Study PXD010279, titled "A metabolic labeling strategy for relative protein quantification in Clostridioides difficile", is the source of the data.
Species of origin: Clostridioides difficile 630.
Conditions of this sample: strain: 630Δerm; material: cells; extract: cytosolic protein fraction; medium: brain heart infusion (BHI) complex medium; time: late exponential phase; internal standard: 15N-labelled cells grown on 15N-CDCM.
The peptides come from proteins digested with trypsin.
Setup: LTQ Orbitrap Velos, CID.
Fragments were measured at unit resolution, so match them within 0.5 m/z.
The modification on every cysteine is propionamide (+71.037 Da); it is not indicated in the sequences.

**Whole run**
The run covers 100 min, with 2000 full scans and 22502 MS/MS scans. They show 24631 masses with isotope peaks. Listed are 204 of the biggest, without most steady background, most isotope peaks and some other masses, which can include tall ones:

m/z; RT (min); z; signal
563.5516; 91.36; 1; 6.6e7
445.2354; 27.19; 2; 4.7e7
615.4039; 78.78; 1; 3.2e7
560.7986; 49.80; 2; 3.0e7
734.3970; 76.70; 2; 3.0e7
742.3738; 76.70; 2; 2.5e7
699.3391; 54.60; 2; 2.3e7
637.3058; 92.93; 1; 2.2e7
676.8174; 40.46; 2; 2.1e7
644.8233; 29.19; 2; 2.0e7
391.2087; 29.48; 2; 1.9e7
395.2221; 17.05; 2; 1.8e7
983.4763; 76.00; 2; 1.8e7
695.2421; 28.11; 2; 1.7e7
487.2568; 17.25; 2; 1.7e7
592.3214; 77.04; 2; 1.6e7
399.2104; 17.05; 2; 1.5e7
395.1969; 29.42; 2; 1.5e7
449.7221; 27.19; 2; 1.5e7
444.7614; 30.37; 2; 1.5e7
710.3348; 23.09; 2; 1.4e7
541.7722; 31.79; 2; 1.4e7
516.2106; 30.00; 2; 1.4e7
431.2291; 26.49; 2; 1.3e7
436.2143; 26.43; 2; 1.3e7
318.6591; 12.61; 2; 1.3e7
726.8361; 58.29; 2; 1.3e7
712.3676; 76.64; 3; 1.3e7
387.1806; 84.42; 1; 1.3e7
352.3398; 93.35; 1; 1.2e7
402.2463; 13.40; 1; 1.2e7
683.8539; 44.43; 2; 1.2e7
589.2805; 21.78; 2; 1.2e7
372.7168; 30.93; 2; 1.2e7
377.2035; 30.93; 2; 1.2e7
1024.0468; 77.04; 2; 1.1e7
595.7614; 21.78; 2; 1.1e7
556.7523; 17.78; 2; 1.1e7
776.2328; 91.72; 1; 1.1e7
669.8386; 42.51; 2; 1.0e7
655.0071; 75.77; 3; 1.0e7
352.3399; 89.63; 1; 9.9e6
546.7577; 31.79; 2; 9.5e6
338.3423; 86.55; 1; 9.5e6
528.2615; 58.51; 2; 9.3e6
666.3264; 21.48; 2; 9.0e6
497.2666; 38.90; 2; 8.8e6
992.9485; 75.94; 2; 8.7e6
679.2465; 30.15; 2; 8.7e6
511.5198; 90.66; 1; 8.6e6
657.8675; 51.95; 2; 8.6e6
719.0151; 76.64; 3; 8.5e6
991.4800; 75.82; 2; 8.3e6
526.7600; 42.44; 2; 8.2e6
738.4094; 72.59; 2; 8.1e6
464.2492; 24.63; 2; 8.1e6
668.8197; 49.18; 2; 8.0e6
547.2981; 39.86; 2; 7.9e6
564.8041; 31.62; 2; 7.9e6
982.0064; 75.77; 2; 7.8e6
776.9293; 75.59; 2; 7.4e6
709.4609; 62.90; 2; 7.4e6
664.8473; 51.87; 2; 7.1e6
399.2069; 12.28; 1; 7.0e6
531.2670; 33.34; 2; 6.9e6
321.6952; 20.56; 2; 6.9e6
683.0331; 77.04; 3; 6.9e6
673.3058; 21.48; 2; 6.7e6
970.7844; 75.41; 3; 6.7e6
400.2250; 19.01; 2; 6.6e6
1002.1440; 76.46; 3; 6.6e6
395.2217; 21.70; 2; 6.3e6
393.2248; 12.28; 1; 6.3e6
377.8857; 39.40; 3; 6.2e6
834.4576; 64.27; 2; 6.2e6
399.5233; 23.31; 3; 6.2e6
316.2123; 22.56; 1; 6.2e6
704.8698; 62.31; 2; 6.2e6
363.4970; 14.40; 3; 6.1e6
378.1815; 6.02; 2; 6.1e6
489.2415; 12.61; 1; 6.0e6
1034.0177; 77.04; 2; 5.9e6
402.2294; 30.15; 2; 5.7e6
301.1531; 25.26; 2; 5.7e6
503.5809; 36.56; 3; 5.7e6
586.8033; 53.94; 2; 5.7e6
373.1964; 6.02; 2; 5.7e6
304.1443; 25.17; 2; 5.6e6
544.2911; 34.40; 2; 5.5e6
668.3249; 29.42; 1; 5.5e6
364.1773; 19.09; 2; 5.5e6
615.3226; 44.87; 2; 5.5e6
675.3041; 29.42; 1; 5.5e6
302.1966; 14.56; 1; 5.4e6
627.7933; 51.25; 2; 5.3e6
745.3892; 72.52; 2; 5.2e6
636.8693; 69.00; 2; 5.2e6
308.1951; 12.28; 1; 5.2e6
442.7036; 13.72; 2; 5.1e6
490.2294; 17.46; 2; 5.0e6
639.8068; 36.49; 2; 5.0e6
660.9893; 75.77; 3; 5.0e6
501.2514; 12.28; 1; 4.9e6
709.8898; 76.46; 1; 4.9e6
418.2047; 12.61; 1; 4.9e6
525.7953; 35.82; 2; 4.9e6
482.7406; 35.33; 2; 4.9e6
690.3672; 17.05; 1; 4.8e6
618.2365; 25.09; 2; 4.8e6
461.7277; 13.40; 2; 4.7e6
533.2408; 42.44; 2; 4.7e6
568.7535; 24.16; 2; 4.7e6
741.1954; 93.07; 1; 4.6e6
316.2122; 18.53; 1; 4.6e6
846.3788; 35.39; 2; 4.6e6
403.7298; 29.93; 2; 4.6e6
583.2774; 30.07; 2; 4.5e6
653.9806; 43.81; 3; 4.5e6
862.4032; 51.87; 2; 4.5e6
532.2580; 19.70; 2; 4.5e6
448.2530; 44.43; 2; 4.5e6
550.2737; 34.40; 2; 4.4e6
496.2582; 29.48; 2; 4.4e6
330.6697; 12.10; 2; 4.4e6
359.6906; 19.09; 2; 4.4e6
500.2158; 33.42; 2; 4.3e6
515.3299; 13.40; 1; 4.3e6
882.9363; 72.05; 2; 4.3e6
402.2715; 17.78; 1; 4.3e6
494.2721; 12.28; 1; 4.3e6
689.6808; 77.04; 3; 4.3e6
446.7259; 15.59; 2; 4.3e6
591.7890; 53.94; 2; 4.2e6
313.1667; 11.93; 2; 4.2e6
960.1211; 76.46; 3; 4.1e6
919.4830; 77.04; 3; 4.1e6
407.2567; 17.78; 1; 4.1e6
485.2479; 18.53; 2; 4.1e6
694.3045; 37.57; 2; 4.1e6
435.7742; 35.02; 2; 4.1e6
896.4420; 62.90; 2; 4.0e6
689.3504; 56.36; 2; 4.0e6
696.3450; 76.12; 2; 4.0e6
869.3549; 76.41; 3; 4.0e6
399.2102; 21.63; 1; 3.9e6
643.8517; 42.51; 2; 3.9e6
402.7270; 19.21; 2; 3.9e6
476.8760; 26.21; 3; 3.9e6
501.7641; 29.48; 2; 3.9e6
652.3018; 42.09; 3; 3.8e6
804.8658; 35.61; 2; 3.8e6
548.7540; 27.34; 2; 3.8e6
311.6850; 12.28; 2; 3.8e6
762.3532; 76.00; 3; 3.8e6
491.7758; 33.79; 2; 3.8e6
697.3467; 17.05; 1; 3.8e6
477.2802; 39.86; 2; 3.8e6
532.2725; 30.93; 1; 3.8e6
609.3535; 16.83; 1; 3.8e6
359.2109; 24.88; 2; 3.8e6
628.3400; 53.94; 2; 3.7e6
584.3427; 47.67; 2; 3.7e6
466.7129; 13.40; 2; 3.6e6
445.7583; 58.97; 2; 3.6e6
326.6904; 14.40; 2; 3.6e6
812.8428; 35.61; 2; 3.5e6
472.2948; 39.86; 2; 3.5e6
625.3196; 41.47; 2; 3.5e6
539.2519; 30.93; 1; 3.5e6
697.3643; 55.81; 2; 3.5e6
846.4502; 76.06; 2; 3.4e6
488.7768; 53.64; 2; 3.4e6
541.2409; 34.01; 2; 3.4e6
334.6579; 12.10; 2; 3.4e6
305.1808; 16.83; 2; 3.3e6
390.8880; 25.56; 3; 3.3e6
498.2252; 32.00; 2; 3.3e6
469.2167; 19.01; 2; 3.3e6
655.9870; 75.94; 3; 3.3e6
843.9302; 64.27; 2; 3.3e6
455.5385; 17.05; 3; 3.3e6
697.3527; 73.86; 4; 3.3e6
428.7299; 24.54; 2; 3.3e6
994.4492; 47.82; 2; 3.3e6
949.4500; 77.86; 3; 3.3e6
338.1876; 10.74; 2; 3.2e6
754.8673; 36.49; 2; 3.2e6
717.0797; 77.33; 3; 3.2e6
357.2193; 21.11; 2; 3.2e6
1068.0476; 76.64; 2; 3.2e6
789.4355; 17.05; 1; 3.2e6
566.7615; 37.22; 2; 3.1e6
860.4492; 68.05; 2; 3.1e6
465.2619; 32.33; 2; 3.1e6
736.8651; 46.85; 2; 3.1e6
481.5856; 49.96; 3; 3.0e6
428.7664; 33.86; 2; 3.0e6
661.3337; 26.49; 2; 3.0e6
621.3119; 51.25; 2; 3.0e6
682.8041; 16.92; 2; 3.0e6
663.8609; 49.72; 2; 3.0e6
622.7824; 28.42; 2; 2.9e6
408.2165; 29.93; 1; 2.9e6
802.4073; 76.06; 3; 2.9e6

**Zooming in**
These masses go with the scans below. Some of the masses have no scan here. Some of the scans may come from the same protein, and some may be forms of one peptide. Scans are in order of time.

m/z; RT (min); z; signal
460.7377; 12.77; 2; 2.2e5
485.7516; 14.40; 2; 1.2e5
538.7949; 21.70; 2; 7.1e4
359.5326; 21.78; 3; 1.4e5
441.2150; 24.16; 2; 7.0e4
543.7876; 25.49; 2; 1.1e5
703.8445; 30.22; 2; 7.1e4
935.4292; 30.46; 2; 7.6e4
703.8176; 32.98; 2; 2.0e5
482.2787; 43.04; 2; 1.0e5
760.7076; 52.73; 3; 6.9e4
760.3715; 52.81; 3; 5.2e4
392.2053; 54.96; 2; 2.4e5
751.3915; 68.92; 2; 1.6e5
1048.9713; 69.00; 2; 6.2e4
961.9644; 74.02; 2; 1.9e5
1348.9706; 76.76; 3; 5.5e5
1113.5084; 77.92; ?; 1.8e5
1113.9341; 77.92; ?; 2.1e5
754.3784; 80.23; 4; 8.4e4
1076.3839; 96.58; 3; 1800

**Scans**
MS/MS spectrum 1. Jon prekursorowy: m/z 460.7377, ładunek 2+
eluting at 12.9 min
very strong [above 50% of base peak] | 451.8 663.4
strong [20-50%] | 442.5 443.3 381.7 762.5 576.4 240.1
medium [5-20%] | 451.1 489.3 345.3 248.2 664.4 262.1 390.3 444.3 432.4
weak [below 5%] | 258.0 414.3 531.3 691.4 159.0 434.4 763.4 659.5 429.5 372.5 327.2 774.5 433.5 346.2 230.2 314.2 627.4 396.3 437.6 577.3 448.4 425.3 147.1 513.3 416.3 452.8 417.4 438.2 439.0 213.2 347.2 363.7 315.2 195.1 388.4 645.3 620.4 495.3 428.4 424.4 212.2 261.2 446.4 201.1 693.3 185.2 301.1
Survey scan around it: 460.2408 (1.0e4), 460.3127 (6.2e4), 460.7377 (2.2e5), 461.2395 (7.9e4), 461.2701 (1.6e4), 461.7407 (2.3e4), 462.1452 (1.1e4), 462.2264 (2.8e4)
Best candidate: GTVSSVQDK 99%
Protein: Hydroxylamine reductase (hcp, Q185V5)
Peak labels:
y1 147.1
b2 159.0
a3 230.2
b3-H2O 240.1
y2 262.1
b4-H2O 327.2
b4 345.3
y7 2+ 381.7
y3 390.3
b5-H2O 414.3
p-H2O 2+ 451.8
y4 489.3
b6-H2O 513.3
b6 531.3
y5 576.4
y5 iso1 577.3
b7 659.5
y6 663.4
y6 iso1 664.4
y7 762.5
y7 iso1 763.4
b8 774.5

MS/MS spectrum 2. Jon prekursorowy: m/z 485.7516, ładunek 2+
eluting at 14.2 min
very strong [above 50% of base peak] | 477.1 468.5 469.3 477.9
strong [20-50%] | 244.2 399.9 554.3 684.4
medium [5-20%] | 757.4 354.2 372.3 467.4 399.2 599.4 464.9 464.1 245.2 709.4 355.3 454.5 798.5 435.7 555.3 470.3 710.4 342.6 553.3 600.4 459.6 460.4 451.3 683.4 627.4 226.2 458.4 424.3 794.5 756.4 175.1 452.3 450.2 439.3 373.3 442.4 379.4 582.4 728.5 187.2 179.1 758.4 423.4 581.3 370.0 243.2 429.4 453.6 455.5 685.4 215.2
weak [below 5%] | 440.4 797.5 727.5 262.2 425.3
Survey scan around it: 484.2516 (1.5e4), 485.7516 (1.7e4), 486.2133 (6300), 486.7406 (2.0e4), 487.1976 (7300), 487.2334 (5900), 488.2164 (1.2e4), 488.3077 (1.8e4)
Best candidate: ENQLNQPK 99%
Protein: 3-phosphoshikimate 1-carboxyvinyltransferase (aroA, Q187E3)
Peak labels:
b2-H2O 226.2
y2 or b2 244.2
b3-H2O 354.2
b3 or y3 372.3
p-H2O 2+ 477.1
b5-H2O 581.3
y5 599.4
b6-H2O 709.4

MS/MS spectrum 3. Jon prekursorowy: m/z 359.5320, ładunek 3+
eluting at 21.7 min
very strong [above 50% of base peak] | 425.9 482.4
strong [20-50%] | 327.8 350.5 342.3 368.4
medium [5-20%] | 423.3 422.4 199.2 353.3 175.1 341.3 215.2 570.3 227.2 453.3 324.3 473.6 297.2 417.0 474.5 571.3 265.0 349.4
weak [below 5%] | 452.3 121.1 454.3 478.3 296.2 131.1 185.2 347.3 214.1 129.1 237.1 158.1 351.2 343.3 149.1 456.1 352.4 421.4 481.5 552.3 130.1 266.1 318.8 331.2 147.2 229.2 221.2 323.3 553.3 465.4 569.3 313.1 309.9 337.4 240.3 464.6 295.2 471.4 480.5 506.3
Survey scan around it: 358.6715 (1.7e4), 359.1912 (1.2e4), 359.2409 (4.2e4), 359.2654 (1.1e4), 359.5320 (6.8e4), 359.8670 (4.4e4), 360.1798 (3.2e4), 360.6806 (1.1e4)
Best candidate: LLDEKETTK 99%
Protein: Peptidase, M16 family (CD630_26610, Q182Z5)
Peak labels:
y1 147.2
y3 2+ 175.1
a2 199.2
b2 227.2
b3-H2O 324.3
b3 342.3
y3 349.4
y6 2+ 368.4
y7 2+ 425.9
b4-H2O 453.3
b4 471.4
y4 478.3
y8 2+ 482.4

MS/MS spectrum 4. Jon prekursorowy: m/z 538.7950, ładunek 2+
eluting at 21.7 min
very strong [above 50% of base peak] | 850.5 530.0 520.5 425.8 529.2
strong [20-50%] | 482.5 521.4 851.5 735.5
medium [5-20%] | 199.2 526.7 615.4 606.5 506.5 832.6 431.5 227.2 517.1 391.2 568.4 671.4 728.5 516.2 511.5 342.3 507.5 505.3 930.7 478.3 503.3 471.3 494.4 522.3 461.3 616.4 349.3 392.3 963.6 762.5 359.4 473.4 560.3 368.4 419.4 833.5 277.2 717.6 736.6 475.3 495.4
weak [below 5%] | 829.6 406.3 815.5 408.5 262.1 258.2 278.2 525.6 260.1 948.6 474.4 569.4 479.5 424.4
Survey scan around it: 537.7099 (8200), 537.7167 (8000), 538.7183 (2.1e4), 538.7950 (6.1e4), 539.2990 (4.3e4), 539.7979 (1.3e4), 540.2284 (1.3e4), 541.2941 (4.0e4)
The same neutral mass as scan 3, in a different charge state and at about the same time. The peaks in common include that scan's b2, b3, b4, y3, y4, y6 2+, y7 2+ and y8 2+.
Best candidate: LLDEKETTK 99%
Protein: Peptidase, M16 family (CD630_26610, Q182Z5)
Peak labels:
a2 199.2
b2 227.2
b3 342.3
y3 349.3
y6 2+ 368.4
y7 2+ 425.8
y4-NH3 461.3
b4 471.3
y4 478.3
y8 2+ 482.5
p-H2O 2+ 530.0
y5 606.5
y6-H2O 717.6
b6 728.5
y6 735.5
y6 iso1 736.6
b7 829.6
y7 850.5
y7 iso1 851.5
b8 930.7
y8 963.6

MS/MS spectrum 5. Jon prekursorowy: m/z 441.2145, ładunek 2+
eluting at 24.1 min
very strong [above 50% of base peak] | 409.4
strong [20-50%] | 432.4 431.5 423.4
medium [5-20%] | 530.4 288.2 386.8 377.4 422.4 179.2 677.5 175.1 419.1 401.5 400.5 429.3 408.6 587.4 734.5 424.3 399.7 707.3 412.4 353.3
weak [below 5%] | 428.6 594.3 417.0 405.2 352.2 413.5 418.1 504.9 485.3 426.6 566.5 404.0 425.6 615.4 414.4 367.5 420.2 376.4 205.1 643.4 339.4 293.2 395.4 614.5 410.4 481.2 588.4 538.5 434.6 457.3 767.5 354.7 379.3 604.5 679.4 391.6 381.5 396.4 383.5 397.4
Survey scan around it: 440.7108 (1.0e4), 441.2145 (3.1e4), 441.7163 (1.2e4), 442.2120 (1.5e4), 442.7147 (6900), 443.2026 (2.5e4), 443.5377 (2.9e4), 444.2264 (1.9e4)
Best candidate: M[Oxidation]GM[Oxidation]EILR 99%
Protein: 3-phosphoshikimate 1-carboxyvinyltransferase (aroA, Q187E3)
Peak labels:
y1 175.1
b2 205.1
y2 288.2
b3 352.2
y3 401.5
p-H2O 2+ 432.4
b4 481.2
y4 530.4
b5 594.3
y5 677.5
b6 707.3
y6 734.5

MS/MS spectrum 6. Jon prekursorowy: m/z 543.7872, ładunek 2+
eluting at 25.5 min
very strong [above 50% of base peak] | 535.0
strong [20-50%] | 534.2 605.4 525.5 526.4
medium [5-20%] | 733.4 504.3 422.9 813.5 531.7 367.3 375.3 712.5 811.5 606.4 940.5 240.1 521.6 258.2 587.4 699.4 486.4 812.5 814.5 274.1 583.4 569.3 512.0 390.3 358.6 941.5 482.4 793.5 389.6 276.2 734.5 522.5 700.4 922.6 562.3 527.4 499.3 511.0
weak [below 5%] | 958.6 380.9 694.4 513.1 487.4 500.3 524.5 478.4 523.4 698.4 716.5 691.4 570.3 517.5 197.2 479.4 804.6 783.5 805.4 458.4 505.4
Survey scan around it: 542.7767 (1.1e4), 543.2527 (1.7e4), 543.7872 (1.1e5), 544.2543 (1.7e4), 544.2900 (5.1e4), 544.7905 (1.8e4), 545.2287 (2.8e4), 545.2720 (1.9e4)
Best candidate: [Gln->pyro-Glu]-QIEKTEVEK 99%
Protein: Hydroxylamine reductase (hcp, Q185V5)
Peak labels:
a2 197.2
y2-H2O 258.2
y2 276.2
y6 2+ 367.3
y3 375.3
y7-H2O 2+ 422.9
b4 482.4
y4 504.3
y4 iso1 505.4
p-H2O 2+ 535.0
b5 583.4
y5-H2O 587.4
y5 605.4
y5 iso1 606.4
b6-H2O 694.4
b6 712.5
y6-NH3 716.5
y6 733.4
y6 iso1 734.5
a7 783.5
b7-H2O 793.5
b7 811.5
b8-H2O 922.6
b8 940.5
b8 iso1 941.5
y8-NH3 958.6

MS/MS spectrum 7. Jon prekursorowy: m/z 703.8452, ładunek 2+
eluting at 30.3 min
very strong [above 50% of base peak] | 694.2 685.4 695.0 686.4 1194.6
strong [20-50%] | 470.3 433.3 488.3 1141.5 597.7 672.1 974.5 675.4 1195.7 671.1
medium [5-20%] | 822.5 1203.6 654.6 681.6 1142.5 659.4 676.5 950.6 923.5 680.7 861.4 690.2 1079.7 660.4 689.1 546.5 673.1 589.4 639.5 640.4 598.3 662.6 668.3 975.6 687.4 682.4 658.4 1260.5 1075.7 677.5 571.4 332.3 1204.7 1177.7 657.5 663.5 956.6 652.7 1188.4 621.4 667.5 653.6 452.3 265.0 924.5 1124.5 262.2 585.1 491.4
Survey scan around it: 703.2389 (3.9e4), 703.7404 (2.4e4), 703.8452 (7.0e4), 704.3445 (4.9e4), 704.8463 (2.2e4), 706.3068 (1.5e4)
Best candidate: VIDEQM[Oxidation]EITQGK 99%
Protein: Peptidase, M16 family (CD630_26610, Q182Z5)
Peak labels:
y3 332.3
y4 433.3
y5 546.5
y10 2+ 597.7
y11 2+ 654.6
y6-H2O 657.5
y6-NH3 658.4
y6 675.4
y7 822.5
b7 861.4
y8 950.6
b8-H2O 956.6
b8 974.5
b8 iso1 975.6
b9 1075.7
y9 1079.7
y10-NH3 1177.7
y10 1194.6
y10 iso1 1195.7
b10 1203.6
b10 iso1 1204.7
b11 1260.5

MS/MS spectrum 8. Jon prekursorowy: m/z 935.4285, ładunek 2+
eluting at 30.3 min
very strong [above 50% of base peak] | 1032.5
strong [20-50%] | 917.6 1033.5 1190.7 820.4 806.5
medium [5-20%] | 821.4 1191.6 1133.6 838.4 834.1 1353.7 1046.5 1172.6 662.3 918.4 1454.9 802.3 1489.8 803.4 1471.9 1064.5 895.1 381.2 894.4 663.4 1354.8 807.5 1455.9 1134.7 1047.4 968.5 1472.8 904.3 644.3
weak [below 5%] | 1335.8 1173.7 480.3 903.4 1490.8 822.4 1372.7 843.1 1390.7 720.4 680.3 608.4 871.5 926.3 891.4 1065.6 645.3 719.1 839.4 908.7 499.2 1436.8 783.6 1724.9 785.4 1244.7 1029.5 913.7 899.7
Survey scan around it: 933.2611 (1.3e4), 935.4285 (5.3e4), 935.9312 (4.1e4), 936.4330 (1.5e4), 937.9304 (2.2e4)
Best candidate: ANTETYGTPEPTQVSM[Oxidation]K 99%
Protein: Hydroxylamine reductase (hcp, Q185V5)
Peak labels:
y3 381.2
y4 480.3
b5-H2O 499.2
y5 608.4
b6-H2O 662.3
b6 680.3
b7-NH3 720.4
y7 806.5
y7 iso1 807.5
b8-H2O 820.4
y15-H2O 2+ 834.1
b8 838.4
b8 iso1 839.4
y15 2+ 843.1
b9-H2O or y8-H2O 917.6
y9 1032.5
y9 iso1 1033.5
b10-H2O 1046.5
b10 1064.5
b10 iso1 1065.6
y10 1133.6
y10 iso1 1134.7
y11-H2O 1172.6
y11-H2O iso1 1173.7
y11 1190.7
y11 iso1 1191.6
y12-H2O 1335.8
y12 1353.7
y12 iso1 1354.8
b13-H2O 1372.7
b13 1390.7
y13-H2O 1436.8
y13 1454.9
y13 iso1 1455.9
b14-H2O 1471.9
b14 1489.8
b14 iso1 1490.8

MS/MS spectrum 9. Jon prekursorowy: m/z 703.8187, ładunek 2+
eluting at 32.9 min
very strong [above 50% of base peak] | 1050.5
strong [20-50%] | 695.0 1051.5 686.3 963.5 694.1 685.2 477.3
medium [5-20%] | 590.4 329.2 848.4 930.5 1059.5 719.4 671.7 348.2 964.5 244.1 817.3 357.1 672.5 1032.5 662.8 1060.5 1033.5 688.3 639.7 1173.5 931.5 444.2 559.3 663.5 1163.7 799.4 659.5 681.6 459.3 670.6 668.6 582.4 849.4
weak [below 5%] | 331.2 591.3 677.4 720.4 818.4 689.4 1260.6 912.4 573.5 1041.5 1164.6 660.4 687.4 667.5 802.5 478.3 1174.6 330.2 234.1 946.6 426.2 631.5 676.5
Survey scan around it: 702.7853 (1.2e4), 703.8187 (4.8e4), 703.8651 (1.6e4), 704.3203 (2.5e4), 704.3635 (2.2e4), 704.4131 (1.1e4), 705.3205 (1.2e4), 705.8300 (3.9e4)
Best candidate: AGDISDEELENSK 99%
Protein: Peptidase, M16 family (CD630_26610, Q182Z5)
Peak labels:
y2 234.1
b3 244.1
a4 329.2
y3-NH3 331.2
y3 348.2
b4 357.1
b5-H2O 426.2
b5 444.2
y4-H2O 459.3
y4 477.3
y4 iso1 478.3
b6 559.3
y10 2+ 582.4
y5 590.4
y5 iso1 591.3
b7 688.3
p-H2O 2+ 695.0
y6 719.4
y6 iso1 720.4
b8-H2O 799.4
b8 817.3
b8 iso1 818.4
y7 848.4
y7 iso1 849.4
b9-H2O 912.4
b9 930.5
b9 iso1 931.5
y8 963.5
y8 iso1 964.5
y9-H2O 1032.5
b10-H2O 1041.5
y9 1050.5
y9 iso1 1051.5
b10 1059.5
b10 iso1 1060.5
y10 1163.7
y10 iso1 1164.6
b11 1173.5
b11 iso1 1174.6

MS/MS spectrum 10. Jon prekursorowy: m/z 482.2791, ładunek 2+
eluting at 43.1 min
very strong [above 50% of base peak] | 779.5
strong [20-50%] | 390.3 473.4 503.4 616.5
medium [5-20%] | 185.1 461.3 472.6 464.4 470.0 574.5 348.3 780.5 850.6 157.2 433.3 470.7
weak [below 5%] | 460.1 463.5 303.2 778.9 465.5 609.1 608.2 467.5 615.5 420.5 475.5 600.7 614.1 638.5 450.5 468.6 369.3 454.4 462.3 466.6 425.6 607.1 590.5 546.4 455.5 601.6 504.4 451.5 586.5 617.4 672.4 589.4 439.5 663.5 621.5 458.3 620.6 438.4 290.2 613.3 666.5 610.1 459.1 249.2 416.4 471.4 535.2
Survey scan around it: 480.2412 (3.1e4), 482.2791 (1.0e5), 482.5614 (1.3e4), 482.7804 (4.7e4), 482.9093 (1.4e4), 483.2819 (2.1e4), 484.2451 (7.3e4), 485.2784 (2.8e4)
Best candidate: LAYILNEK 99%
Protein: Aminotransferase (aspB, Q18BK6)
Peak labels:
a2 157.2
b2 185.1
b3 348.3
y3 390.3
a4 433.3
b4 461.3
b4 iso1 462.3
p-H2O 2+ 473.4
y4 503.4
y4 iso1 504.4
b5 574.5
y5 616.5
y5 iso1 617.4
y6 779.5
y6 iso1 780.5
y7 850.6

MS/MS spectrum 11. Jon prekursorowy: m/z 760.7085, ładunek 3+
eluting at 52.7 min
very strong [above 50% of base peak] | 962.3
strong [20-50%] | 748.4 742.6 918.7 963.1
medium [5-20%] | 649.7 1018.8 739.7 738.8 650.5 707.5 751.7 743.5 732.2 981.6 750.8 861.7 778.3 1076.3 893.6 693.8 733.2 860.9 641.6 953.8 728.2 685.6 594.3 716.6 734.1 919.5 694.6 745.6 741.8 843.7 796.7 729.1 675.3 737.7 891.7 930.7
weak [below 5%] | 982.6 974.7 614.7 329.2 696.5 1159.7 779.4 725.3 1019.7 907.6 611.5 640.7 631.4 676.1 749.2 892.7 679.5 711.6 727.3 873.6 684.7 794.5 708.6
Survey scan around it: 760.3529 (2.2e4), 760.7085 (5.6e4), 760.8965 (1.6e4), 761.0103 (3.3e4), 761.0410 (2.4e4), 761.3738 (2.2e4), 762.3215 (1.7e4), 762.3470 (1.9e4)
Best candidate: AGDISDEELENSKLALVNSM[Oxidation]K as its M+1 isotope 98%
Protein: Peptidase, M16 family (CD630_26610, Q182Z5)
Peak labels:
y5 594.3
y6 707.5
y6 iso1 708.6
y13 2+ 732.2
b14-H2O 2+ 742.6
b14 2+ 751.7
y7 778.3
y7 iso1 779.4
y14 2+ 796.7
b16 2+ 843.7
y15 2+ 860.9
y16 2+ 918.7
y17 2+ 962.3
y18 2+ 1018.8
y19 2+ 1076.3

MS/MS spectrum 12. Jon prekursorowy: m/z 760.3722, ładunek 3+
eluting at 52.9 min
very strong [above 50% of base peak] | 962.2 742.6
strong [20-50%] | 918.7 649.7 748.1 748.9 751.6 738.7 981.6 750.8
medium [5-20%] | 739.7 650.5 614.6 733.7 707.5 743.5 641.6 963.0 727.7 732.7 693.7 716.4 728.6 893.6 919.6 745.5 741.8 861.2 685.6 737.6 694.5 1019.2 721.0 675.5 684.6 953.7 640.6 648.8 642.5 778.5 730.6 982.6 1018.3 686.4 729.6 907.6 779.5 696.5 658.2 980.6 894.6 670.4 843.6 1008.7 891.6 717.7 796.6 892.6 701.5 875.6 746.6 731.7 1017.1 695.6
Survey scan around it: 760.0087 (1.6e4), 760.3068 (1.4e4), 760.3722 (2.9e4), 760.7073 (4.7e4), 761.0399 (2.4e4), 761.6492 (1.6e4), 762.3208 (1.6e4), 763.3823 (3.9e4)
Best candidate: AGDISDEELENSKLALVNSM[Oxidation]K 99%
Protein: Peptidase, M16 family (CD630_26610, Q182Z5)
Peak labels:
y12 2+ 675.5
y6 707.5
b14-H2O 2+ 742.6
b14 2+ 751.6
y14 2+ 796.6
b16 2+ 843.6
y15 2+ 861.2
y8 891.6
y16 2+ 918.7
y17 2+ 962.2

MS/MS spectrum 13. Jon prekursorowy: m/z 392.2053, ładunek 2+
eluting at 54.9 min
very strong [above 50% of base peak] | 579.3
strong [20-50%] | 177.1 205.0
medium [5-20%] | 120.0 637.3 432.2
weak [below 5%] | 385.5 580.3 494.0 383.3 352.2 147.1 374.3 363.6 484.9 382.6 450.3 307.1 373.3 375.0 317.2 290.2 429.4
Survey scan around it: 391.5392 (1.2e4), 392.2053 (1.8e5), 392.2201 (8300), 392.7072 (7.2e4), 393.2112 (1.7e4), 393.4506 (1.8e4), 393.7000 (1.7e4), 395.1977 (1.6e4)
Best candidate: GFFDAVK 99%
Protein: Aminotransferase (aspB, Q18BK6)
Peak labels:
imm F 120.0
y1 147.1
a2 177.1
b2 205.0
y3 317.2
b3 352.2
p-H2O 2+ 383.3
y4 432.2
y5 579.3
y5 iso1 580.3
b6 637.3

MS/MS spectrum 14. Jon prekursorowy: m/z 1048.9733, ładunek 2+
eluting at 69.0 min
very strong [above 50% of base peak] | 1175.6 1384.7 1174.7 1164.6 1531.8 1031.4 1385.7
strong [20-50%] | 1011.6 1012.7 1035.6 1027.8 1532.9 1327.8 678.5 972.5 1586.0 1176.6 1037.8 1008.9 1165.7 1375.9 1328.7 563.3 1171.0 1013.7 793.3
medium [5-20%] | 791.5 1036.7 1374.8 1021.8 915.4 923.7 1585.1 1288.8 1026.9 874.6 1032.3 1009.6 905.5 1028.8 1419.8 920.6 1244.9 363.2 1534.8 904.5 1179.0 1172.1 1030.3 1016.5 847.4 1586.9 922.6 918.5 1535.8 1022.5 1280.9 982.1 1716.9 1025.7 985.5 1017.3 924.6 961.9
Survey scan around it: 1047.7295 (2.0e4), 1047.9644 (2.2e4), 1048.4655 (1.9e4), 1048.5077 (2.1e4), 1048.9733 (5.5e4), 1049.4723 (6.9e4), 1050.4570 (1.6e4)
Best candidate: YSVSEFGYEDEIDSITSR 99%
Protein: Peptidase, M16 family (CD630_26610, Q182Z5)
Peak labels:
y3 363.2
y5 563.3
y6 678.5
y7 791.5
y15 2+ 874.6
a8 905.5
y8 920.6
y9 1035.6
y9 iso1 1036.7
y10 1164.6
y10 iso1 1165.7
y11 1327.8
y11 iso1 1328.7
y12 1384.7
y12 iso1 1385.7
y13 1531.8
y13 iso1 1532.9
b13 1534.8
b13 iso1 1535.8

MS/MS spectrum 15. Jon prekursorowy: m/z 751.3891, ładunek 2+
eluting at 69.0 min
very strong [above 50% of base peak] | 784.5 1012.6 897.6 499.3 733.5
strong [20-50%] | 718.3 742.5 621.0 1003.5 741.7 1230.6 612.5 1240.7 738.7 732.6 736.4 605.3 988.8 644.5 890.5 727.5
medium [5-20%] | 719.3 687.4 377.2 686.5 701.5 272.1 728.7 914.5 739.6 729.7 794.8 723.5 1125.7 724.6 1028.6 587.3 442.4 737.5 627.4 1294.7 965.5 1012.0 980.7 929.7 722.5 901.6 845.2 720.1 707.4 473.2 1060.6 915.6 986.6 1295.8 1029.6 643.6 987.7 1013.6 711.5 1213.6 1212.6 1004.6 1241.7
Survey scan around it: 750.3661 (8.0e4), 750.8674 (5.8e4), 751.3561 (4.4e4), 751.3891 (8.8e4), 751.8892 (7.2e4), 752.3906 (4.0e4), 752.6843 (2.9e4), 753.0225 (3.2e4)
Best candidate: FNDLDLGDIGGLPR 99%
Protein: Hydroxylamine reductase (hcp, Q185V5)
Peak labels:
y2 272.1
b3 377.2
y4 442.4
b4-NH3 473.2
y5 499.3
b5-H2O 587.3
b5 605.3
y6 612.5
y12 2+ 621.0
b6 718.3
b6 iso1 719.3
y7 727.5
p-H2O 2+ 742.5
y8 784.5
b8 890.5
y9 897.6
b9 1003.5
b9 iso1 1004.6
y10 1012.6
y10 iso1 1013.6
b10 1060.6
y11 1125.7
b12-H2O 1212.6
b12-NH3 1213.6
b12 1230.6
y12 1240.7
y12 iso1 1241.7

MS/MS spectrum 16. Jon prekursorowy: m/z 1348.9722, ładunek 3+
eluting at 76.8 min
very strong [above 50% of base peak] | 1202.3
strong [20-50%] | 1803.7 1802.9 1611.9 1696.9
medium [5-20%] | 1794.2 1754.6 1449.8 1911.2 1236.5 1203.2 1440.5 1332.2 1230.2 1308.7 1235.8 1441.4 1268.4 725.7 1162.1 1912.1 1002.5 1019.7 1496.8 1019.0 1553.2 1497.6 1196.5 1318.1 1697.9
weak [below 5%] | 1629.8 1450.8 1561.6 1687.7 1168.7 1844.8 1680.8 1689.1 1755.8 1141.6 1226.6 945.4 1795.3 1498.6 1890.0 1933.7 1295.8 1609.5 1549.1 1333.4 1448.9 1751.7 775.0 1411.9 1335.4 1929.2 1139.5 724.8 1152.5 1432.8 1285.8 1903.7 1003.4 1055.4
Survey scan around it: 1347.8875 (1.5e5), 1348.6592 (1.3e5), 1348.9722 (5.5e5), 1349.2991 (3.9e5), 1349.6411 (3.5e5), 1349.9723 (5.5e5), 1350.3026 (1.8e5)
Best candidate: not identified

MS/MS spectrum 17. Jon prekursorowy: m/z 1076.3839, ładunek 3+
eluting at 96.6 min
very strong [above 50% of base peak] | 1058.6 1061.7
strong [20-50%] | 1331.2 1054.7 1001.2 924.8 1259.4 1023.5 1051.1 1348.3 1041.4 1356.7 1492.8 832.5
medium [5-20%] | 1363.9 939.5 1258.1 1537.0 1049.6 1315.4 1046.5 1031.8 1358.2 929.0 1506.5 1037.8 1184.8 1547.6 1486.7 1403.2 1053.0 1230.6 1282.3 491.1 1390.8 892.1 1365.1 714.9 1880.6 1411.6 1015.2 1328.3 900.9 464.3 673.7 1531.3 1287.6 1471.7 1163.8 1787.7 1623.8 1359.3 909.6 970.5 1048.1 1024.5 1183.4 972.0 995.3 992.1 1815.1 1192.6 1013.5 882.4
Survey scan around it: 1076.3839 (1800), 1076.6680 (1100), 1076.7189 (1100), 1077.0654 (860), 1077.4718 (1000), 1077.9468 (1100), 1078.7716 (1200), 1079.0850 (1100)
Best candidate: unidentified

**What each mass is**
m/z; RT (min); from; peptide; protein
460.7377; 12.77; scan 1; GTVSSVQDK; hcp
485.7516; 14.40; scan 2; ENQLNQPK; aroA
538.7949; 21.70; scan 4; LLDEKETTK; Peptidase, M16 family (Q182Z5)
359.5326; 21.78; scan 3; LLDEKETTK; Peptidase, M16 family (Q182Z5)
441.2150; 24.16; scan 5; M[Oxidation]GM[Oxidation]EILR; aroA
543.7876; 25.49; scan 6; [Gln->pyro-Glu]-QIEKTEVEK; hcp
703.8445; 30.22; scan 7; VIDEQM[Oxidation]EITQGK; Peptidase, M16 family (Q182Z5)
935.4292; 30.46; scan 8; ANTETYGTPEPTQVSM[Oxidation]K; hcp
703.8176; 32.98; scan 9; AGDISDEELENSK; Peptidase, M16 family (Q182Z5)
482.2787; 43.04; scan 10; LAYILNEK; aspB
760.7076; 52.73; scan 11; AGDISDEELENSKLALVNSM[Oxidation]K as its M+1 isotope; Peptidase, M16 family (Q182Z5)
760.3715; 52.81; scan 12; AGDISDEELENSKLALVNSM[Oxidation]K; Peptidase, M16 family (Q182Z5)
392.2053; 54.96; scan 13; GFFDAVK; aspB
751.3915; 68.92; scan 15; FNDLDLGDIGGLPR; hcp
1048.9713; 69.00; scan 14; YSVSEFGYEDEIDSITSR; Peptidase, M16 family (Q182Z5)
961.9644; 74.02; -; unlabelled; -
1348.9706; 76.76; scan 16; unlabelled; -
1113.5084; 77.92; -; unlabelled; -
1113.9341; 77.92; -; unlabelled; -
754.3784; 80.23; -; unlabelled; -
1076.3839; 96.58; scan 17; unlabelled; -

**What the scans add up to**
- Scans 1, 6, 8 and 15: 4 peptides of Hydroxylamine reductase (hcp, Q185V5). These scans cover residues 84-92, 196-212, 359-367 and 419-432 of its 530 residues.
- Scans 2 and 5: 2 peptides of 3-phosphoshikimate 1-carboxyvinyltransferase (aroA, Q187E3). These scans cover residues 85-92 and 284-290 of its 437 residues.
- Scans 3, 4, 7, 9, 11, 12 and 14: 5 peptides of Peptidase, M16 family (CD630_26610, Q182Z5). These scans cover residues 36-44, 169-186, 246-257 and 344-364 of its 421 residues.
- Scans 10 and 13: 2 peptides of Aminotransferase (aspB, Q18BK6). These scans cover residues 47-53 and 370-377 of its 398 residues.